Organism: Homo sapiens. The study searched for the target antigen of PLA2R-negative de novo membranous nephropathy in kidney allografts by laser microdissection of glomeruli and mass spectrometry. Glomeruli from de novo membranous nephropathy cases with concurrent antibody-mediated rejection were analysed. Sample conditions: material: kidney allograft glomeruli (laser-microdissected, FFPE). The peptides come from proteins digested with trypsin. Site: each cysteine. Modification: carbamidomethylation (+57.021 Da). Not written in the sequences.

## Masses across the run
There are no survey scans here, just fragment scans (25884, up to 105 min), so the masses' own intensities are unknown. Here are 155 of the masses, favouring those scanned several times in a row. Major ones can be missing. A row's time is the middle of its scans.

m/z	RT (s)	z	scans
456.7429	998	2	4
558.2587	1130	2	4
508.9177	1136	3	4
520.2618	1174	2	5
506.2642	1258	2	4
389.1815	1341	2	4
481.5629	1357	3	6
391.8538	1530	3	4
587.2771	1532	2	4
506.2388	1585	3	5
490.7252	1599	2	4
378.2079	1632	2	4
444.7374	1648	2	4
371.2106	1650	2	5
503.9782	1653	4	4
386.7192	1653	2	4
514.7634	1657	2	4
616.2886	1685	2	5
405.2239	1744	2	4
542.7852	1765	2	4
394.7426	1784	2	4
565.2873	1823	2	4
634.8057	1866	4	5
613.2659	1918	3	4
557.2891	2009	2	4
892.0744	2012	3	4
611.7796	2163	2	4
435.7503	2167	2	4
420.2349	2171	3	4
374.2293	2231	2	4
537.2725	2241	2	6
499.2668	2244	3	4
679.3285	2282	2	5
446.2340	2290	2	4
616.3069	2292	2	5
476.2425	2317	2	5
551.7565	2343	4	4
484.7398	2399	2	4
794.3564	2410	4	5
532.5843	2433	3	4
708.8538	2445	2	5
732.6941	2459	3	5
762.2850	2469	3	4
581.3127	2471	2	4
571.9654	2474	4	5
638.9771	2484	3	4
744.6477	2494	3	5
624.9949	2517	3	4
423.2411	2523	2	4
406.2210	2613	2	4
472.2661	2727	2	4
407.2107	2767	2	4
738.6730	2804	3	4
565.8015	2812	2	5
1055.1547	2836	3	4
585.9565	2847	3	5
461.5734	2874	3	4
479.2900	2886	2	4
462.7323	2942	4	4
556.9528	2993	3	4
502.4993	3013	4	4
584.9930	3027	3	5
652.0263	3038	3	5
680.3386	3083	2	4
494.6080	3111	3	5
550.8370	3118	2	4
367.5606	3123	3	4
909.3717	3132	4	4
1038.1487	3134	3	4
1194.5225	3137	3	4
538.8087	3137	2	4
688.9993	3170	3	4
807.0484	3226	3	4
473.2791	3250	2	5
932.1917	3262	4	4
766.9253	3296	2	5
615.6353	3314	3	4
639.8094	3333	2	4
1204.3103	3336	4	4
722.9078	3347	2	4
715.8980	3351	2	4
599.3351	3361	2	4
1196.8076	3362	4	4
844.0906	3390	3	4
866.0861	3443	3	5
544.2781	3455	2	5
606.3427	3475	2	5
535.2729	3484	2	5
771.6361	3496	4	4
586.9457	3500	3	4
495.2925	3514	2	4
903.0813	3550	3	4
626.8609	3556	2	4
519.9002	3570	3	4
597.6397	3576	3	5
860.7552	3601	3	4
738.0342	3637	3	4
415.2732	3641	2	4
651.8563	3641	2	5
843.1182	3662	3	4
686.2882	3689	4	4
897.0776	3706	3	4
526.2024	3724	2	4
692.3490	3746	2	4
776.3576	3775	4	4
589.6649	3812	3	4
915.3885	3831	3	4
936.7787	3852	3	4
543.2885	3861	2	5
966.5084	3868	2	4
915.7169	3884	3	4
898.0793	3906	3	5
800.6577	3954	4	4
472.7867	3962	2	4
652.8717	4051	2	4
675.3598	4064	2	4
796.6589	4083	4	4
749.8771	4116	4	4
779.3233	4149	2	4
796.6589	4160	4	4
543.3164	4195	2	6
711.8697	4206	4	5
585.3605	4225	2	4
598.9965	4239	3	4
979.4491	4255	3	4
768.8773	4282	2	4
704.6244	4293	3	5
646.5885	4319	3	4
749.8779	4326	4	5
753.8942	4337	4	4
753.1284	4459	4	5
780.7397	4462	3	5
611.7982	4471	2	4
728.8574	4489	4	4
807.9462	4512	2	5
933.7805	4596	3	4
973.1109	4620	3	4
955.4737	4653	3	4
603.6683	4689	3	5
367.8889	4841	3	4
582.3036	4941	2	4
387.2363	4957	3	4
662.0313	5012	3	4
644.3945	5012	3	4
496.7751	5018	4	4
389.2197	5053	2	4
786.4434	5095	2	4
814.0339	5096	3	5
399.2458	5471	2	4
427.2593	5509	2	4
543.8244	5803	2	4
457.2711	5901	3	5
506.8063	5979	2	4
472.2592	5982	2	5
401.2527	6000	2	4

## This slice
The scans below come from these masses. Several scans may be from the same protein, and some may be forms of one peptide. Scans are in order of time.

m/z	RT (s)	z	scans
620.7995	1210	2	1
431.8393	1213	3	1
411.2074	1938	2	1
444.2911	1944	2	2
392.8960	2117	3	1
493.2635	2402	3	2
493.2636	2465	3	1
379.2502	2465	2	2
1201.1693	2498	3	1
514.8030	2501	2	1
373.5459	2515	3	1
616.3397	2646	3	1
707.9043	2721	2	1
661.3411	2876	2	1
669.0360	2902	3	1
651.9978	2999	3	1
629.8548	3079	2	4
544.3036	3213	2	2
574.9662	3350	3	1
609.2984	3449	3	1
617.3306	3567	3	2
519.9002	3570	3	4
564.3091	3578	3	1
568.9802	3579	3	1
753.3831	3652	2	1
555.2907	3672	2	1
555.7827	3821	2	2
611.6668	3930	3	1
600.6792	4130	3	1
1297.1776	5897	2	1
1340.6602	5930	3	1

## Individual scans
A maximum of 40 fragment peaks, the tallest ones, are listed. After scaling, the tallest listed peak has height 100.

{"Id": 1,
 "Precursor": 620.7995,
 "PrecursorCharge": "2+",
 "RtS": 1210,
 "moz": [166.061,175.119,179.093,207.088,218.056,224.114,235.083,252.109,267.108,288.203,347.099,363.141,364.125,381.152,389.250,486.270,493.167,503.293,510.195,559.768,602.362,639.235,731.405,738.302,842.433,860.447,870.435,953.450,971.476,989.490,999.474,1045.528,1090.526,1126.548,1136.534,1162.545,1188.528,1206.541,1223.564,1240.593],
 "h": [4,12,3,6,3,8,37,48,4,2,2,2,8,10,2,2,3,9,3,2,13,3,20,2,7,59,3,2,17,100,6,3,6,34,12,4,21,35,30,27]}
Peptide candidates:
  NHEEEVNTLR (prob. 99%)
Source protein: Keratin, type I cuticular Ha4 (KRT34, O76011) (or a close relative), a common contaminant
Peaks accounted for: 175.119: y1, 224.114: a2, 235.083: b2-NH3, 252.109: b2, 267.108: internal-HE, 288.203: y2, 363.141: b3-H2O, 364.125: b3-NH3, 381.152: b3, 389.250: y3, 486.270: y4-NH3, 493.167: b4-NH3, 503.293: y4, 510.195: b4, 602.362: y5, 639.235: b5, 731.405: y6, 738.302: b6, 842.433: y7-H2O, 860.447: y7, 971.476: y8-H2O, 989.490: y8, 1126.548: y9, 1240.593: prec

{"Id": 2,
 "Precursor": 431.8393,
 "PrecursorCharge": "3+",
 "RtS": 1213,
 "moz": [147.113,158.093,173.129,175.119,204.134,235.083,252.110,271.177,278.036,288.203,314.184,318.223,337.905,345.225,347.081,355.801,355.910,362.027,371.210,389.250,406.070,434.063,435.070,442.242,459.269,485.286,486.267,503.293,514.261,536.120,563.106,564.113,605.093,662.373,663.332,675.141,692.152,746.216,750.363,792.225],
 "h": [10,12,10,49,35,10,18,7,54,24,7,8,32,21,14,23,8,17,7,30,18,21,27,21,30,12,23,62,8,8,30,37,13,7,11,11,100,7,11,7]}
Relative to scan 1, the neutral mass is about 52.91 Da heavier. Recurring here: scan 1's b2, y1, y2, y3 and y4. Moved by the same mass: that scan's b3 to 434.063, b4 to 563.106, b5 to 692.152.
Peptide candidates:
  NHEEEVNTLR + an iron(III) ion in place of three protons (+52.911 Da) (site open) (prob. 90%)
Source protein: Keratin, type I cuticular Ha4 (KRT34, O76011) (or a close relative), a common contaminant
Peaks accounted for: 158.093: y1-NH3, 175.119: y1, 235.083: b2-NH3, 252.110: b2, 271.177: y2-NH3, 288.203: y2, 389.250: y3, 406.070: a3, 434.063: b3, 485.286: y4-H2O, 486.267: y4-NH3, 503.293: y4, 563.106: b4, 692.152: b5

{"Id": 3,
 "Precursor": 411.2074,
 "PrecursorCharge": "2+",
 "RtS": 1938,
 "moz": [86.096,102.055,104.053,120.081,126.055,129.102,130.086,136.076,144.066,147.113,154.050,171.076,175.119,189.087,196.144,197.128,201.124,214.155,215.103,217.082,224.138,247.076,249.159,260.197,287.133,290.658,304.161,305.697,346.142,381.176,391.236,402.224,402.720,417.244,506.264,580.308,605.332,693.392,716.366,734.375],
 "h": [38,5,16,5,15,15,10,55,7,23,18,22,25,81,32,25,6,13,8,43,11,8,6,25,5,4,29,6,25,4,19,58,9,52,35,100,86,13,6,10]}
Peptide candidates:
  SEVDMLK (prob. 99%)
Source protein: Annexin A2 (ANXA2, P07355) (or a close relative)
Peaks accounted for: 86.096: imm L/I, 102.055: imm E, 104.053: imm M, 129.102: y1-H2O, 130.086: y1-NH3, 147.113: y1, 189.087: a2, 215.103: internal-VD, 217.082: b2, 247.076: internal-DM, 260.197: y2, 346.142: internal-VDM, 391.236: y3, 506.264: y4, 605.332: y5, 716.366: y6-H2O, 734.375: y6

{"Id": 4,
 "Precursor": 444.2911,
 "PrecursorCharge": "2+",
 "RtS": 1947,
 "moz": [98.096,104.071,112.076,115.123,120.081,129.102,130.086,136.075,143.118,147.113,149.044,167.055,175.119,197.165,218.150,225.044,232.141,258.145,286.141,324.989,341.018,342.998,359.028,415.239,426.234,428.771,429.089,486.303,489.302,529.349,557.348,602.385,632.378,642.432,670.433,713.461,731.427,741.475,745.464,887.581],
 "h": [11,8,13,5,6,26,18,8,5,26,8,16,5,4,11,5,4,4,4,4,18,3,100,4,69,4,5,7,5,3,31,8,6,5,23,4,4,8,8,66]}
Peptide candidates:
  K[Methyl]LMVALAK (prob. 90%)
Source protein: Annexin A2 (ANXA2, P07355) (or a close relative)
Peaks accounted for: 115.123: a1, 129.102: y1-H2O, 130.086: y1-NH3, 147.113: y1, 218.150: y2, 415.239: internal-LMVA, 529.349: a5, 557.348: b5, 632.378: y6, 670.433: b6, 741.475: b7, 745.464: y7

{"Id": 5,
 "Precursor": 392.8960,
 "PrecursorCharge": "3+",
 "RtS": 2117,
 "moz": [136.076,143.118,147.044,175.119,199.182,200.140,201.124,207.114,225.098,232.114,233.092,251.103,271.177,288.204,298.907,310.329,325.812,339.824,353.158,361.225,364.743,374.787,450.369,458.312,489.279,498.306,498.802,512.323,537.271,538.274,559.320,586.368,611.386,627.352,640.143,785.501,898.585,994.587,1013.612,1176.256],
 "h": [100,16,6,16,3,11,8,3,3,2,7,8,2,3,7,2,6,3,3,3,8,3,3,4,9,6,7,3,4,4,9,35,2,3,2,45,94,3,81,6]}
Peptide candidates:
  YDLGK[Methyl]GAAVIR (prob. 90%)
Source protein: Agrin (AGRN, O00468)
Peaks accounted for: 136.076: imm Y, 175.119: y1, 200.140: internal-GK[Methyl], 251.103: a2, 271.177: y2-NH3, 288.204: y2, 364.743: y7(2+), 458.312: y4, 498.306: y10-H2O(2+), 512.323: y5-NH3, 586.368: y6, 785.501: y8, 898.585: y9, 1013.612: y10

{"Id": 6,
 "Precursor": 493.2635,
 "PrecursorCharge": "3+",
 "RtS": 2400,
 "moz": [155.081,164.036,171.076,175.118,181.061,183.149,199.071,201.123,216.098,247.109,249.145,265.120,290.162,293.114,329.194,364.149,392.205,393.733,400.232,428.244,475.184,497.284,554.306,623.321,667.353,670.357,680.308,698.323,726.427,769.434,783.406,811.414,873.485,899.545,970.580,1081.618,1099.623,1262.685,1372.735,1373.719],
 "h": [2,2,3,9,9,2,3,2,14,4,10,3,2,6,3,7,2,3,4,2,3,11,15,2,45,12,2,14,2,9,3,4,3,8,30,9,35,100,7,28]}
Peptide candidates:
  SQYEALVEINRR (prob. 99%)
Source protein: Keratin, type I cuticular Ha4 (KRT34, O76011) (or a close relative), a common contaminant
Peaks accounted for: 175.118: y1, 199.071: b2-NH3, 216.098: b2, 265.120: internal-YE-CO, 293.114: internal-YE, 364.149: internal-YEA, 393.733: y6(2+), 670.357: y5-NH3, 769.434: y6-NH3, 899.545: y7, 970.580: y8, 1081.618: y9-H2O, 1099.623: y9, 1262.685: y10, 1372.735: y11-H2O, 1373.719: y11-NH3

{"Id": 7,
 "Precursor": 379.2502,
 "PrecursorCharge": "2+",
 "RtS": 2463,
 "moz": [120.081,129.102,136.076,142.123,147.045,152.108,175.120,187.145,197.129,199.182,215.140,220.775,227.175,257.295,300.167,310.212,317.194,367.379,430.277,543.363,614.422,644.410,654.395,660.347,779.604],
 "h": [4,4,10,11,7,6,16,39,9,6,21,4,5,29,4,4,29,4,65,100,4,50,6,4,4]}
Peptide candidates:
  LTILAAR (prob. 99%)
Source protein: Myosin light chain kinase, smooth muscle (MYLK, Q15746)
Peaks accounted for: 175.120: y1, 187.145: a2, 197.129: b2-H2O, 199.182: internal-IL-CO, 215.140: b2, 227.175: internal-IL, 300.167: y3-NH3, 310.212: b3-H2O, 317.194: y3, 430.277: y4, 543.363: y5, 644.410: y6

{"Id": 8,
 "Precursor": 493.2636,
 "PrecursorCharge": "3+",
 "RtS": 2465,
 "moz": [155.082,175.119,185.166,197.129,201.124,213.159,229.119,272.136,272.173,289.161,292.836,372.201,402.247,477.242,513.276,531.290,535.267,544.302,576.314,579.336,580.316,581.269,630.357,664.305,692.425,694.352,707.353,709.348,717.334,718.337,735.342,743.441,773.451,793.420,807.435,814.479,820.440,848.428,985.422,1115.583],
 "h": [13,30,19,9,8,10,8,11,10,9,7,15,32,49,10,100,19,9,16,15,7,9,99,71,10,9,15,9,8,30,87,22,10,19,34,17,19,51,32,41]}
Peptide candidates:
  RSQYEALVEINR (prob. 99%)
Source protein: Keratin, type I cuticular Ha4 (KRT34, O76011) (or a close relative), a common contaminant
Peaks accounted for: 175.119: y1, 185.166: internal-LV-CO, 201.124: internal-VE-CO, 213.159: internal-LV, 229.119: internal-VE, 272.136: y2-NH3, 289.161: y2, 372.201: b3, 402.247: y3, 513.276: y4-H2O, 531.290: y4, 535.267: b4, 630.357: y5, 664.305: b5, 707.353: a6, 717.334: b6-H2O, 735.342: b6, 743.441: y6, 814.479: y7, 848.428: b7

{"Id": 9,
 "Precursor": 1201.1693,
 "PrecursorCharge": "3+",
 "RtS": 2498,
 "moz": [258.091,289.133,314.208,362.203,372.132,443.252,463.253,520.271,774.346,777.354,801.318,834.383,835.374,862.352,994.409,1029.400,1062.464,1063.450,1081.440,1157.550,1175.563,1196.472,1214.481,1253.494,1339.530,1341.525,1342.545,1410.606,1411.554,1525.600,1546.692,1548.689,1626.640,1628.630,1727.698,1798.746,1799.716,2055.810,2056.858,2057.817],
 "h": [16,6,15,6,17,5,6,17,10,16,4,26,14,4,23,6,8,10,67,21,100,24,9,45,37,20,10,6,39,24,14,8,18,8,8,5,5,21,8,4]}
Peptide candidates:
  SLLESEDCKLPCNPCATTNASGN[Deamidated]SCGPCGTSQK (prob. 95%)
Source protein: Keratin, type I cuticular Ha4 (KRT34, O76011) (or a close relative), a common contaminant
Peaks accounted for: 258.091: internal-PC, 289.133: internal-CK, 314.208: b3, 362.203: y3, 372.132: internal-PCN, 443.252: b4, 463.253: y4, 520.271: y5, 774.346: b7, 777.354: y7, 834.383: y8, 994.409: y9, 1062.464: b9, 1063.450: y10-H2O, 1081.440: y10, 1157.550: b10-H2O, 1175.563: b10, 1196.472: y11, 1253.494: y12, 1411.554: y14, 1525.600: y15, 1546.692: b13, 1626.640: y16, 1727.698: y17, 1798.746: y18, 2055.810: y20

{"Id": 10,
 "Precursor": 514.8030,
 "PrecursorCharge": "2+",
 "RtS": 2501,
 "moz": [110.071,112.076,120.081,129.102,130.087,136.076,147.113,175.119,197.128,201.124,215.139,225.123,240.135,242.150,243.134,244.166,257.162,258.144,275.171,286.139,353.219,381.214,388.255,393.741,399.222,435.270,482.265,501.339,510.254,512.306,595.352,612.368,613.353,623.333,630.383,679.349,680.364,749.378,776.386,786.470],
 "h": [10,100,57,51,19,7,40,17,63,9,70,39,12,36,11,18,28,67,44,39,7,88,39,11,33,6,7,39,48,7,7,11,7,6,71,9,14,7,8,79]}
Peptide candidates:
  TSIPLEIQK (prob. 85%)
  TISPLEIQK (prob. 10%)
Two adjacent residues could be the other way round.
Source protein: F-box/WD repeat-containing protein 10 (FBXW10, Q5XX13)
Peaks accounted for (best match): 129.102: y1-H2O, 130.087: y1-NH3, 147.113: y1, 257.162: y2-H2O, 258.144: y2-NH3, 275.171: y2, 381.214: b4-H2O, 388.255: y3, 399.222: b4, 512.306: b5, 612.368: y5-H2O, 613.353: y5-NH3, 630.383: y5

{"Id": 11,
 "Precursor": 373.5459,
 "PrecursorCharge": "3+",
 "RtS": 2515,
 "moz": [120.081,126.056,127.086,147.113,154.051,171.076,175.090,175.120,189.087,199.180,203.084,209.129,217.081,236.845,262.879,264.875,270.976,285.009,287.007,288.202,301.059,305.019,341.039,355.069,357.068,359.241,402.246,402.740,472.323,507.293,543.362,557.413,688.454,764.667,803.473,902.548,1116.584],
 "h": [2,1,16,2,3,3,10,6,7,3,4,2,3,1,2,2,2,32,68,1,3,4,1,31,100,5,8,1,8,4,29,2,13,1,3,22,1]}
Relative to scan 3, the neutral mass is about 297.22 Da heavier. The peaks in common include scan 3's b2. Shifted by that mass: that scan's y2 to 557.413 (y4 here), y3 to 688.454 (y5 here), y4 to 803.473 (y6 here), y5 to 902.548 (y7 here).
Peptide candidates:
  SEVDMLK[Dimethyl]IR (prob. 90%)
Source protein: Annexin A2 (ANXA2, P07355) (or a close relative)
Peaks accounted for: 175.120: y1, 189.087: a2, 217.081: b2, 288.202: y2, 402.246: y6(2+), 507.293: y8-H2O(2+), 557.413: y4, 688.454: y5, 803.473: y6, 902.548: y7

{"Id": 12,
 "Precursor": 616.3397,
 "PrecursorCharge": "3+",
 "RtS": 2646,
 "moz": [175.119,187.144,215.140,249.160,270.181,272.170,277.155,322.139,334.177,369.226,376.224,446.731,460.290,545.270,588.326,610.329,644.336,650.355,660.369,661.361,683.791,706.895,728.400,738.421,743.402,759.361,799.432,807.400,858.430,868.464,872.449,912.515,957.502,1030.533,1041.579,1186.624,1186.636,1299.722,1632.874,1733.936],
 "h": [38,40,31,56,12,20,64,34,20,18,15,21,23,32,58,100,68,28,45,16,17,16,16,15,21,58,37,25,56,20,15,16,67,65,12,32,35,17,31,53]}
Peptide candidates:
  ITGYIIK[Formyl]YEKPGSPPR (prob. 90%)
Source protein: Fibronectin (FN1, P02751)
Peaks accounted for: 175.119: y1, 187.144: a2, 215.140: b2, 272.170: y2, 322.139: internal-TGY, 334.177: internal-GYI, 369.226: y3, 610.329: y6, 650.355: y11(2+), 706.895: y12(2+), 738.421: y7, 1030.533: y9, 1186.624: y10, 1299.722: y11, 1632.874: y14, 1733.936: y15

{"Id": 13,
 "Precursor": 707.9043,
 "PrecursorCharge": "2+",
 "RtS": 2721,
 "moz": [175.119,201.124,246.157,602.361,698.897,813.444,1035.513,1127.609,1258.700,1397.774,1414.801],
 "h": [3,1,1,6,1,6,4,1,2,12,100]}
Peptide candidates:
  RLLVESDINSIR (prob. 90%)
Source protein: Keratin, type I cuticular Ha4 (KRT34, O76011) (or a close relative), a common contaminant
Peaks accounted for: 175.119: y1, 602.361: y5, 698.897: prec-H2O(2+), 813.444: b7, 1127.609: b10, 1258.700: y11, 1414.801: prec

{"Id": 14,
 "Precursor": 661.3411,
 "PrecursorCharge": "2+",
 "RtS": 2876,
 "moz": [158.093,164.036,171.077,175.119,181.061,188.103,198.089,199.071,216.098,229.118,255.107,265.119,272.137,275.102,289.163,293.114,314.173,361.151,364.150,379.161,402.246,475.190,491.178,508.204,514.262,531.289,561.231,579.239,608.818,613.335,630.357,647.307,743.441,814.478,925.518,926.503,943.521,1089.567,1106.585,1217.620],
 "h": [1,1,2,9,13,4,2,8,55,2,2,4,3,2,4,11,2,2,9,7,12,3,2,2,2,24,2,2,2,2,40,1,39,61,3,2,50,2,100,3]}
Compared with scan 6, this peptide measures about 156.10 Da lighter. The peaks in common include scan 6's b2 and y1. Moved by the same mass: that scan's y7 to 743.441 (y6 here), y8 to 814.478 (y7 here), y9 to 943.521 (y8 here), y10 to 1106.585 (y9 here).
Peptide candidates:
  SQYEALVEINR (prob. 99%)
Source protein: Keratin, type I cuticular Ha4 (KRT34, O76011) (or a close relative), a common contaminant
Peaks accounted for: 158.093: y1-NH3, 175.119: y1, 188.103: a2, 198.089: b2-H2O, 199.071: b2-NH3, 216.098: b2, 229.118: internal-VE, 265.119: internal-YE-CO, 272.137: y2-NH3, 275.102: internal-YE-H2O, 289.163: y2, 293.114: internal-YE, 314.173: internal-EAL, 361.151: b3-H2O, 364.150: internal-YEA, 379.161: b3, 402.246: y3, 491.178: b4-NH3, 508.204: b4, 514.262: y4-NH3, 531.289: y4, 561.231: b5-H2O, 579.239: b5, 608.818: y10-H2O(2+), 613.335: y5-NH3, 630.357: y5, 743.441: y6, 814.478: y7, 925.518: y8-H2O, 926.503: y8-NH3, 943.521: y8, 1089.567: y9-NH3, 1106.585: y9, 1217.620: y10-NH3

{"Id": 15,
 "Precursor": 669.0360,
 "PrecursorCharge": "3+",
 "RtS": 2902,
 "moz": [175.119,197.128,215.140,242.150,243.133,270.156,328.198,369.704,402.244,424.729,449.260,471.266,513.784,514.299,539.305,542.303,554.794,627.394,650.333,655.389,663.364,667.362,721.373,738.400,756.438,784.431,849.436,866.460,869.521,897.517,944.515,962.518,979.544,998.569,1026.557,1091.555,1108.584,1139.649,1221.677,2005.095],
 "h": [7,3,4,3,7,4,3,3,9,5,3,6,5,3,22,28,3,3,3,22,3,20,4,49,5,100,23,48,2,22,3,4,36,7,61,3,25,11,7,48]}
Peptide candidates:
  RTVNALEIELQAQHNLR (prob. 99%)
Source protein: Keratin, type I cuticular Ha4 (KRT34, O76011) (or a close relative), a common contaminant
Peaks accounted for: 175.119: y1, 215.140: internal-LE-CO, 242.150: internal-LQ, 243.133: internal-LE, 270.156: y4(2+), 328.198: b6(2+), 369.704: y6(2+), 402.244: y3, 449.260: b8(2+), 471.266: b4, 513.784: b9(2+), 539.305: y4, 542.303: b5, 554.794: y9(2+), 627.394: a6, 650.333: y5-NH3, 655.389: b6, 663.364: prec-NH3(3+), 667.362: y5, 721.373: y6-NH3, 738.400: y6, 756.438: a7, 784.431: b7, 849.436: y7-NH3, 866.460: y7, 869.521: a8, 897.517: b8, 962.518: y8-NH3, 979.544: y8, 998.569: a9, 1026.557: b9, 1091.555: y9-NH3, 1108.584: y9, 1139.649: b10, 1221.677: y10, 2005.095: prec

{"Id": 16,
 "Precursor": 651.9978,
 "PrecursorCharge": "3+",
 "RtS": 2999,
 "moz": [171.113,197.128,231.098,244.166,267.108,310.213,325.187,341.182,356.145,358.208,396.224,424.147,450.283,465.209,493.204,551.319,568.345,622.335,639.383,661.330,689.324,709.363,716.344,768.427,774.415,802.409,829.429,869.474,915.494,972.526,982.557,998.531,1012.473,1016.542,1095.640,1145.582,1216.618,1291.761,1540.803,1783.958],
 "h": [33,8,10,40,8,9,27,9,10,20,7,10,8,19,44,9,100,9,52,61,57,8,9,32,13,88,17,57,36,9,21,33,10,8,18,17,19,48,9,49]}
Peptide candidates: none found

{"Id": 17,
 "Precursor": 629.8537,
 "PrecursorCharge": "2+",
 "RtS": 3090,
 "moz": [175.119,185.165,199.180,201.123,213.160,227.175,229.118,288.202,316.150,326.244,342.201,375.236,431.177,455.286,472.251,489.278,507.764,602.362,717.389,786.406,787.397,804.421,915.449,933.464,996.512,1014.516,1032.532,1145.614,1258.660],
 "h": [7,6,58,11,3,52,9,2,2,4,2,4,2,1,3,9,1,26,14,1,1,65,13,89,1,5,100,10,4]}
Peptide candidates:
  LLVESDINSIR (prob. 99%)
Source protein: Keratin, type I cuticular Ha4 (KRT34, O76011) (or a close relative), a common contaminant
Peaks accounted for: 175.119: y1, 185.165: internal-LV-CO, 199.180: a2, 201.123: internal-SI, 213.160: internal-LV, 227.175: b2, 229.118: internal-VE, 288.202: y2, 316.150: internal-VES, 326.244: b3, 342.201: internal-LVE, 375.236: y3, 431.177: internal-VESD, 455.286: b4, 472.251: y4-NH3, 489.278: y4, 507.764: y9-H2O(2+), 602.362: y5, 717.389: y6, 786.406: y7-H2O, 787.397: y7-NH3, 804.421: y7, 915.449: y8-H2O, 933.464: y8, 1014.516: y9-H2O, 1032.532: y9, 1145.614: y10

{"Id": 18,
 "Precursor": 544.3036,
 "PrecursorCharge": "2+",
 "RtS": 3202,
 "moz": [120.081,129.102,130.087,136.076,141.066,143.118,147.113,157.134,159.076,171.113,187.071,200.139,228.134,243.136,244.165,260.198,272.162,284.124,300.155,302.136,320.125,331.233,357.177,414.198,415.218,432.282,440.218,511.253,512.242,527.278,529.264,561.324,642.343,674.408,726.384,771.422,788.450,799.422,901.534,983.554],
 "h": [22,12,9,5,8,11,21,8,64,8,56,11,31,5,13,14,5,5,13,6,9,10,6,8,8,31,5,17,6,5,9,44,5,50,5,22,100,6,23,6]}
Peptide candidates:
  DALNIETAIK (prob. 99%)
Source protein: Annexin A2 (ANXA2, P07355) (or a close relative)
Peaks accounted for: 129.102: y1-H2O, 130.087: y1-NH3, 147.113: y1, 159.076: a2, 187.071: b2, 200.139: internal-LN-CO, 228.134: internal-LN, 243.136: internal-IE, 260.198: y2, 272.162: a3, 284.124: internal-ETA-H2O, 300.155: b3, 302.136: internal-ETA, 331.233: y3, 357.177: internal-NIE, 414.198: b4, 415.218: internal-IETA, 432.282: y4, 527.278: b5, 561.324: y5, 674.408: y6, 771.422: y7-NH3, 788.450: y7, 901.534: y8

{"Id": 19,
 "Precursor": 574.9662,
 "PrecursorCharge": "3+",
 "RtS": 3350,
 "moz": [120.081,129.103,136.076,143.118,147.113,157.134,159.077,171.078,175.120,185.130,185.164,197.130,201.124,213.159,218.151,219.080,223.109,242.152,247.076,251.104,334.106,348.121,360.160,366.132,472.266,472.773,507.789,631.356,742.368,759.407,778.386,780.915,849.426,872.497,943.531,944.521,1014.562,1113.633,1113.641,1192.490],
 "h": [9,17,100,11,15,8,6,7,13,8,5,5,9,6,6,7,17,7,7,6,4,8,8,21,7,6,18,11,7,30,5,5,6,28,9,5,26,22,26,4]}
Peptide candidates:
  YSDMIVAAIQAEK[Methyl]NR (prob. 70%)
  YSDMIVAAIQAE[Methyl]KNR (prob. 15%)
The site of the modification is ambiguous.
Source protein: Histone H1.0 (H1-0, P07305)
Peaks accounted for (best match): 136.076: imm Y, 157.134: internal-AI-CO, 175.120: y1, 185.130: internal-AI, 185.164: internal-IV-CO, 213.159: internal-IV, 219.080: internal-DM-CO, 223.109: a2, 242.152: internal-IQ, 247.076: internal-DM, 251.104: b2, 334.106: internal-SDM, 348.121: b3-H2O, 360.160: internal-DMI, 366.132: b3, 472.266: y8(2+), 507.789: y9(2+), 631.356: y5, 759.407: y6, 872.497: y7, 943.531: y8, 1014.562: y9, 1113.641: y10

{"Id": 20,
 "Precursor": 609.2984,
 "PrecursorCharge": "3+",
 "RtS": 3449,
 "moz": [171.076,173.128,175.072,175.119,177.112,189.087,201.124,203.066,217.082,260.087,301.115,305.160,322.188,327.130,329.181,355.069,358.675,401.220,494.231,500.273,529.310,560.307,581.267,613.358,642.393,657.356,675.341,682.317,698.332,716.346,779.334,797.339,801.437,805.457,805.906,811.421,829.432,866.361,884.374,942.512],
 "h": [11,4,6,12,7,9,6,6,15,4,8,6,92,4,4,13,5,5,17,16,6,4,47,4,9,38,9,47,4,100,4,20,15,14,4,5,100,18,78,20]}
Peptide candidates:
  TDLEK[Methyl]DIISDTSGDFR (prob. 65%)
  TDLE[Methyl]KDIISDTSGDFR (prob. 15%)
  TDLEKD[Methyl]IISDTSGDFR (prob. 10%)
The site of the modification is ambiguous.
Source protein: Annexin A2 (ANXA2, P07355) (or a close relative)
Peaks accounted for (best match): 173.128: internal-IS-CO, 175.072: internal-SD-CO, 175.119: y1, 189.087: a2, 201.124: internal-IS, 203.066: internal-SD, 217.082: b2, 260.087: internal-SGD, 305.160: y2-NH3, 322.188: y2, 358.675: b6(2+), 494.231: y4, 500.273: internal-DLEK[Methyl], 581.267: y5, 675.341: y12-H2O(2+), 682.317: y6, 698.332: b6-H2O, 716.346: b6, 779.334: y7-H2O, 797.339: y7, 801.437: a7, 811.421: b7-H2O, 829.432: b7, 866.361: y8-H2O, 884.374: y8, 942.512: b8

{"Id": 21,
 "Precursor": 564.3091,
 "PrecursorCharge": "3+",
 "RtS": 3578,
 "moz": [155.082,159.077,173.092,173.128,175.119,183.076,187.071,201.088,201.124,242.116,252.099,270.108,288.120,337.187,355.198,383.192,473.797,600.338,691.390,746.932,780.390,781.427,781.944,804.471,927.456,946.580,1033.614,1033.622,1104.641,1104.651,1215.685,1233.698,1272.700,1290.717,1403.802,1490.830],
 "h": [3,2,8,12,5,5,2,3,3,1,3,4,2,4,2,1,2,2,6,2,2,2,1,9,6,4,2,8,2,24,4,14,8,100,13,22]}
Peptide candidates:
  EASLGEASK[Methyl]LQQFLR (prob. 90%)
Source protein: Spectrin beta chain, non-erythrocytic 1 (SPTBN1, Q01082)
Peaks accounted for: 159.077: internal-AS, 173.092: a2, 173.128: internal-SL-CO, 175.119: y1, 183.076: b2-H2O, 187.071: internal-GE, 201.088: b2, 201.124: internal-SL, 270.108: b3-H2O, 288.120: b3, 383.192: b4-H2O, 473.797: y7(2+), 691.390: y5, 781.427: y14(2+), 804.471: y6, 946.580: y7, 1033.614: y8, 1104.651: y9, 1215.685: y10-H2O, 1233.698: y10, 1272.700: y11-H2O, 1290.717: y11, 1403.802: y12, 1490.830: y13

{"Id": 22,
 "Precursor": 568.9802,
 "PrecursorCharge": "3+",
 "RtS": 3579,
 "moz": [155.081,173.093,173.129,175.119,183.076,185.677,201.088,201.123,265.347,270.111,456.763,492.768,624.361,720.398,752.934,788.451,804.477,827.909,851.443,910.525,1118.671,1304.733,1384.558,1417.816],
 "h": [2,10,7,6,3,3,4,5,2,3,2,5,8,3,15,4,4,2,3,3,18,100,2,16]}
Against scan 21, this peptide measures about 14.01 Da heavier. Shared peaks include scan 21's b2, y1 and y6. Shifted by that mass, divided by the ion's charge: that scan's y9 to 1118.671, y11 to 1304.733, y12 to 1417.816, y14(2+) to 788.451.
Peptide candidates:
  EASLGEASK[Dimethyl]LQQFLR (prob. 85%)
Source protein: Spectrin beta chain, non-erythrocytic 1 (SPTBN1, Q01082)
Peaks accounted for: 173.093: a2, 173.129: internal-SL-CO, 175.119: y1, 183.076: b2-H2O, 201.088: b2, 201.123: internal-SL, 270.111: b3-H2O, 624.361: y10(2+), 752.934: y13(2+), 788.451: y14(2+), 804.477: y6, 1118.671: y9, 1304.733: y11, 1417.816: y12

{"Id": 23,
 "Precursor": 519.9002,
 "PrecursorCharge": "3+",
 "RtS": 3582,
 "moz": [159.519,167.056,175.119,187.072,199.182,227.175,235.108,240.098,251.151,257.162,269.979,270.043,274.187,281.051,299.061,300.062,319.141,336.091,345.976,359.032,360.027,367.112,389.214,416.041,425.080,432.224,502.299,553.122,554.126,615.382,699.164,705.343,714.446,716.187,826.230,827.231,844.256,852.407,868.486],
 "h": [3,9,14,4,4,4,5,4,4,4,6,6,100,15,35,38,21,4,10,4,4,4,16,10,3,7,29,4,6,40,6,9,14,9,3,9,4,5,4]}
Peptide candidates:
  QNQEYQVLLDVR with an iron(III) ion in place of three protons (+52.911 Da); the site is not settled (prob. 90%)
Source protein: Keratin, type I cuticular Ha4 (KRT34, O76011) (or a close relative), a common contaminant
Peaks accounted for: 175.119: y1, 199.182: internal-LL-CO, 227.175: internal-LL, 257.162: y2-NH3, 274.187: y2, 389.214: y3, 502.299: y4, 553.122: b4, 615.382: y5, 699.164: b5-NH3, 714.446: y6, 716.187: b5, 826.230: b6-H2O

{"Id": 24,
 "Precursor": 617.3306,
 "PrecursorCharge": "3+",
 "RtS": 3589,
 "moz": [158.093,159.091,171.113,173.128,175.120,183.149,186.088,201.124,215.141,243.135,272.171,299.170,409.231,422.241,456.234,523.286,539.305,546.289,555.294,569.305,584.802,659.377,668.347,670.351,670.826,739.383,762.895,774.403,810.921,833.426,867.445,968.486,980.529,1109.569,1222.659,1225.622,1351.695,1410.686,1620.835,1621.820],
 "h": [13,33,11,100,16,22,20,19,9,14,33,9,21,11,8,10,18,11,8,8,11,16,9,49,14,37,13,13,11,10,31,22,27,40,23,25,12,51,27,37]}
Peptide candidates:
  TVNALEIELQAQ[Deamidated]HNLR (prob. 95%)
Source protein: Keratin, type I cuticular Ha4 (KRT34, O76011) (or a close relative), a common contaminant
Peaks accounted for: 158.093: y1-NH3, 173.128: a2, 175.120: y1, 186.088: internal-NA, 201.124: b2, 215.141: internal-LE-CO, 243.135: internal-LE, 299.170: internal-NAL, 539.305: y4, 546.289: y9-H2O(2+), 555.294: y9(2+), 668.347: y5, 739.383: y6, 867.445: y7, 980.529: y8, 1109.569: y9, 1222.659: y10, 1351.695: y11

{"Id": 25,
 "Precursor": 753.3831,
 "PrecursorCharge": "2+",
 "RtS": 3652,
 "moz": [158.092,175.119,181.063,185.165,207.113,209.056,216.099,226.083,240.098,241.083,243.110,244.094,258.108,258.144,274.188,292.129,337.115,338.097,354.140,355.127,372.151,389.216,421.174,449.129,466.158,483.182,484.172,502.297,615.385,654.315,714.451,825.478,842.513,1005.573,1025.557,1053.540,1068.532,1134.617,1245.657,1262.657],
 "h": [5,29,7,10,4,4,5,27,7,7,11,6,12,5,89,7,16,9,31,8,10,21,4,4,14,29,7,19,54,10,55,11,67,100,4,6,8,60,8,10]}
Peptide candidates:
  Q[Deamidated]NQEYQVLLDVR (prob. 50%)
  QN[Deamidated]QEYQVLLDVR (prob. 45%)
The site of the modification is ambiguous.
Source protein: Keratin, type I cuticular Ha4 (KRT34, O76011) (or a close relative), a common contaminant
Peaks accounted for (best match): 158.092: y1-NH3, 175.119: y1, 216.099: a2, 226.083: b2-H2O, 240.098: internal-QE-H2O, 243.110: internal-NQ, 244.094: b2, 258.108: internal-QE, 274.188: y2, 292.129: internal-YQ, 354.140: b3-H2O, 355.127: b3-NH3, 372.151: b3, 389.216: y3, 421.174: internal-QEY, 483.182: b4-H2O, 484.172: b4-NH3, 502.297: y4, 615.385: y5, 714.451: y6, 825.478: y7-NH3, 842.513: y7, 1005.573: y8, 1134.617: y9, 1245.657: y10-NH3, 1262.657: y10

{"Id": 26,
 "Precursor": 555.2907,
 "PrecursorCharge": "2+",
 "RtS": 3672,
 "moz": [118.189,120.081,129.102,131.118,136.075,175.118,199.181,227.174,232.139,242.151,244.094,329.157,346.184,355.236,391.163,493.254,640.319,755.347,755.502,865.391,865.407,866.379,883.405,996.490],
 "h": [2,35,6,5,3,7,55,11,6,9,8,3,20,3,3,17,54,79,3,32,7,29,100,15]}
Peptide candidates:
  LLQDFFNGR (prob. 99%)
Source protein: Heat shock 70 kDa protein 1A (HSPA1A, P0DMV8)
Peaks accounted for: 120.081: imm F, 175.118: y1, 199.181: a2, 227.174: b2, 232.139: y2, 242.151: internal-LQ, 244.094: internal-QD, 329.157: y3-NH3, 346.184: y3, 355.236: b3, 391.163: internal-QDF, 493.254: y4, 640.319: y5, 755.347: y6, 865.391: y7-H2O, 866.379: y7-NH3, 883.405: y7, 996.490: y8

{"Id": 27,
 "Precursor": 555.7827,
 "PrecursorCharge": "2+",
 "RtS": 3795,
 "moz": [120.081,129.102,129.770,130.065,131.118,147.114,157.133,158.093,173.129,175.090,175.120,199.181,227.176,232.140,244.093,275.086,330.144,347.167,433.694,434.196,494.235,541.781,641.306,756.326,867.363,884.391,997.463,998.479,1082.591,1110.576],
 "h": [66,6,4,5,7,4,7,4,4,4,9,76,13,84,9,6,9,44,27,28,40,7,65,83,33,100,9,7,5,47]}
Against scan 26, the neutral mass is about 0.98 Da heavier. Recurring here: scan 26's b2, y1 and y2. Moved by the same mass: that scan's y3 to 347.167, y4 to 494.235, y5 to 641.306, y6 to 756.326, y7 to 884.391.
Peptide candidates:
  LLQDFFN[Deamidated]GR (prob. 99%)
Source protein: Heat shock 70 kDa protein 1A (HSPA1A, P0DMV8)
Peaks accounted for: 120.081: imm F, 158.093: y1-NH3, 175.120: y1, 199.181: a2, 227.176: b2, 232.140: y2, 244.093: internal-QD, 330.144: y3-NH3, 347.167: y3, 433.694: y7-H2O(2+), 434.196: y7-H2O(2+) 13C, 494.235: y4, 641.306: y5, 756.326: y6, 867.363: y7-NH3, 884.391: y7, 997.463: y8

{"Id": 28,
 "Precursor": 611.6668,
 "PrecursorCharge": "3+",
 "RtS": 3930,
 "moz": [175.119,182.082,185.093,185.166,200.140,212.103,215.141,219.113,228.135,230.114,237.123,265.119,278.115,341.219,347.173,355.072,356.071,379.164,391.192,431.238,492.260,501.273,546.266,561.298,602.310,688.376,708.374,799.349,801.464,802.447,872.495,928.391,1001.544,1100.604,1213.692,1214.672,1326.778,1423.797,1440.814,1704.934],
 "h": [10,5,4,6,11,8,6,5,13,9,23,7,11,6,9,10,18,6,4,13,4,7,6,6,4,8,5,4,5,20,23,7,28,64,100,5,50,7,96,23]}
Peptide candidates: no reliable match

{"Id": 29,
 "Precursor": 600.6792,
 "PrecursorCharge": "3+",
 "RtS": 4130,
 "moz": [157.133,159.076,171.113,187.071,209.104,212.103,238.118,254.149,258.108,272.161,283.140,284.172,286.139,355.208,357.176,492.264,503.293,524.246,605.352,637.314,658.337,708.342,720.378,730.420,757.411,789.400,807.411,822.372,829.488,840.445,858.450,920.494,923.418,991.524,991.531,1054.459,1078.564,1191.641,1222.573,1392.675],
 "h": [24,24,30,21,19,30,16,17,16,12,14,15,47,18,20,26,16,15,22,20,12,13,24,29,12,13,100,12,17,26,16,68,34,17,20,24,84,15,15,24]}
Peptide candidates: not identified

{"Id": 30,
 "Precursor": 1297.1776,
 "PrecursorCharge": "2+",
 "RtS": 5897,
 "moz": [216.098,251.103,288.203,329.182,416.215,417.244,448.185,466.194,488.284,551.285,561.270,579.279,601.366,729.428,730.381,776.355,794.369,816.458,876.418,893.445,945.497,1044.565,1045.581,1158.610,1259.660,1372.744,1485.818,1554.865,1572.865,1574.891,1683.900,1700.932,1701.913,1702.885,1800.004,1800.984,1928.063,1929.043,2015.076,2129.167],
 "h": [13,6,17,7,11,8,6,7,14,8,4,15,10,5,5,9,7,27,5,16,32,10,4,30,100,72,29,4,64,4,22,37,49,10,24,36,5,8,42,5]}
Peptide candidates:
  YSSQLSQVQSLITNVESQLAEIR (prob. 99%)
Source protein: Keratin, type I cuticular Ha4 (KRT34, O76011) (or a close relative), a common contaminant
Peaks accounted for: 216.098: internal-SQ, 251.103: b2, 288.203: y2, 329.182: internal-SQL, 416.215: internal-SSQL, 417.244: y3, 448.185: b4-H2O, 466.194: b4, 488.284: y4, 551.285: a5, 561.270: b5-H2O, 579.279: b5, 601.366: y5, 729.428: y6, 776.355: b7-H2O, 794.369: b7, 816.458: y7, 876.418: b8-NH3, 893.445: b8, 945.497: y8, 1044.565: y9, 1158.610: y10, 1259.660: y11, 1372.744: y12, 1485.818: y13, 1554.865: y14-H2O, 1572.865: y14, 1683.900: y15-NH3, 1700.932: y15, 1800.004: y16, 1928.063: y17, 2015.076: y18

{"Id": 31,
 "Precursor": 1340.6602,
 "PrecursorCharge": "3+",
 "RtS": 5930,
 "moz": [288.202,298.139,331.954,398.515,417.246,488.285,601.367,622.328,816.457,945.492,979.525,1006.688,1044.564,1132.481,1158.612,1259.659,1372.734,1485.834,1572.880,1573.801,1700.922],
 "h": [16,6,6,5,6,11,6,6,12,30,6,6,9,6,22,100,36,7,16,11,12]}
Relative to scan 30, this peptide measures about 1426.62 Da heavier. Recurring here: that scan's y8, y9, y10, y11, y12, y13, y14 and y15.
Peptide candidates:
  DSLENTLTESEAHYSSQLSQVQSLITNVESQLAEIR (prob. 90%)
Source protein: Keratin, type I cuticular Ha4 (KRT34, O76011) (or a close relative), a common contaminant
Peaks accounted for: 288.202: y2, 298.139: b3-H2O, 417.246: y3, 488.285: y4, 601.367: y5, 816.457: y7, 945.492: y8, 1044.564: y9, 1158.612: y10, 1259.659: y11, 1372.734: y12, 1485.834: y13, 1572.880: y14, 1573.801: y28(2+), 1700.922: y15

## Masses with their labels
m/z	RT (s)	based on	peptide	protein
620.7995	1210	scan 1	NHEEEVNTLR	KRT34 (or a close relative), a contaminant
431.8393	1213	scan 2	NHEEEVNTLR plus an iron(III) ion in place of three protons (+52.911 Da), site not determined	KRT34 (or a close relative), a contaminant
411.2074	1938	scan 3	SEVDMLK	ANXA2 (or a close relative)
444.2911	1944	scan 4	K[Methyl]LMVALAK	ANXA2 (or a close relative)
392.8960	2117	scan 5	YDLGK[Methyl]GAAVIR	AGRN
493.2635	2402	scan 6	SQYEALVEINRR	KRT34 (or a close relative), a contaminant
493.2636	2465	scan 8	RSQYEALVEINR	KRT34 (or a close relative), a contaminant
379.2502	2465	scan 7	LTILAAR	MYLK
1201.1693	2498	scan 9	SLLESEDCKLPCNPCATTNASGN[Deamidated]SCGPCGTSQK	KRT34 (or a close relative), a contaminant
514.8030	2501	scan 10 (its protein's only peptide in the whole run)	TSIPLEIQK	FBXW10 (rests on one peptide)
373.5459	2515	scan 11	SEVDMLK[Dimethyl]IR	ANXA2 (or a close relative)
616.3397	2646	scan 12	ITGYIIK[Formyl]YEKPGSPPR	FN1
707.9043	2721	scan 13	RLLVESDINSIR	KRT34 (or a close relative), a contaminant
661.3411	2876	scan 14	SQYEALVEINR	KRT34 (or a close relative), a contaminant
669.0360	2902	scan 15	RTVNALEIELQAQHNLR	KRT34 (or a close relative), a contaminant
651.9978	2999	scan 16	unlabelled	-
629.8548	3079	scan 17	LLVESDINSIR	KRT34 (or a close relative), a contaminant
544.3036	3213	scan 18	DALNIETAIK	ANXA2 (or a close relative)
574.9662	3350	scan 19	YSDMIVAAIQAEK[Methyl]NR (site uncertain)	H1-0
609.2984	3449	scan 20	TDLEK[Methyl]DIISDTSGDFR (site uncertain)	ANXA2 (or a close relative)
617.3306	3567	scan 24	TVNALEIELQAQ[Deamidated]HNLR	KRT34 (or a close relative), a contaminant
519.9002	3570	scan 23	QNQEYQVLLDVR with an iron(III) ion in place of three protons (+52.911 Da) (unlocalised)	KRT34 (or a close relative), a contaminant
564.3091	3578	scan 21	EASLGEASK[Methyl]LQQFLR	SPTBN1
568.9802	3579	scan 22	EASLGEASK[Dimethyl]LQQFLR	SPTBN1
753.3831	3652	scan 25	Q[Deamidated]NQEYQVLLDVR (site uncertain)	KRT34 (or a close relative), a contaminant
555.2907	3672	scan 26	LLQDFFNGR	HSPA1A
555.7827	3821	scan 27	LLQDFFN[Deamidated]GR	HSPA1A
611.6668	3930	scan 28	unlabelled	-
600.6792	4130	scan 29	unlabelled	-
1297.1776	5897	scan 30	YSSQLSQVQSLITNVESQLAEIR	KRT34 (or a close relative), a contaminant
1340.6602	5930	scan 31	DSLENTLTESEAHYSSQLSQVQSLITNVESQLAEIR	KRT34 (or a close relative), a contaminant

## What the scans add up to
- Scans 1, 2, 6, 8, 9, 13, 14, 15, 17, 23, 24, 25, 30 and 31: 12 peptides of Keratin, type I cuticular Ha4 (KRT34, O76011), a common contaminant. These scans cover residues 152-163, 193-202, 229-241, 277-329, 335-346 and 358-390 of its 394 residues. 4 of the peptides could also come from a close relative.
- Scans 3, 4, 11, 18 and 20: 5 peptides of Annexin A2 (ANXA2, P07355). These scans cover residues 38-47, 153-176 and 296-304 of its 339 residues. Each could also come from a close relative.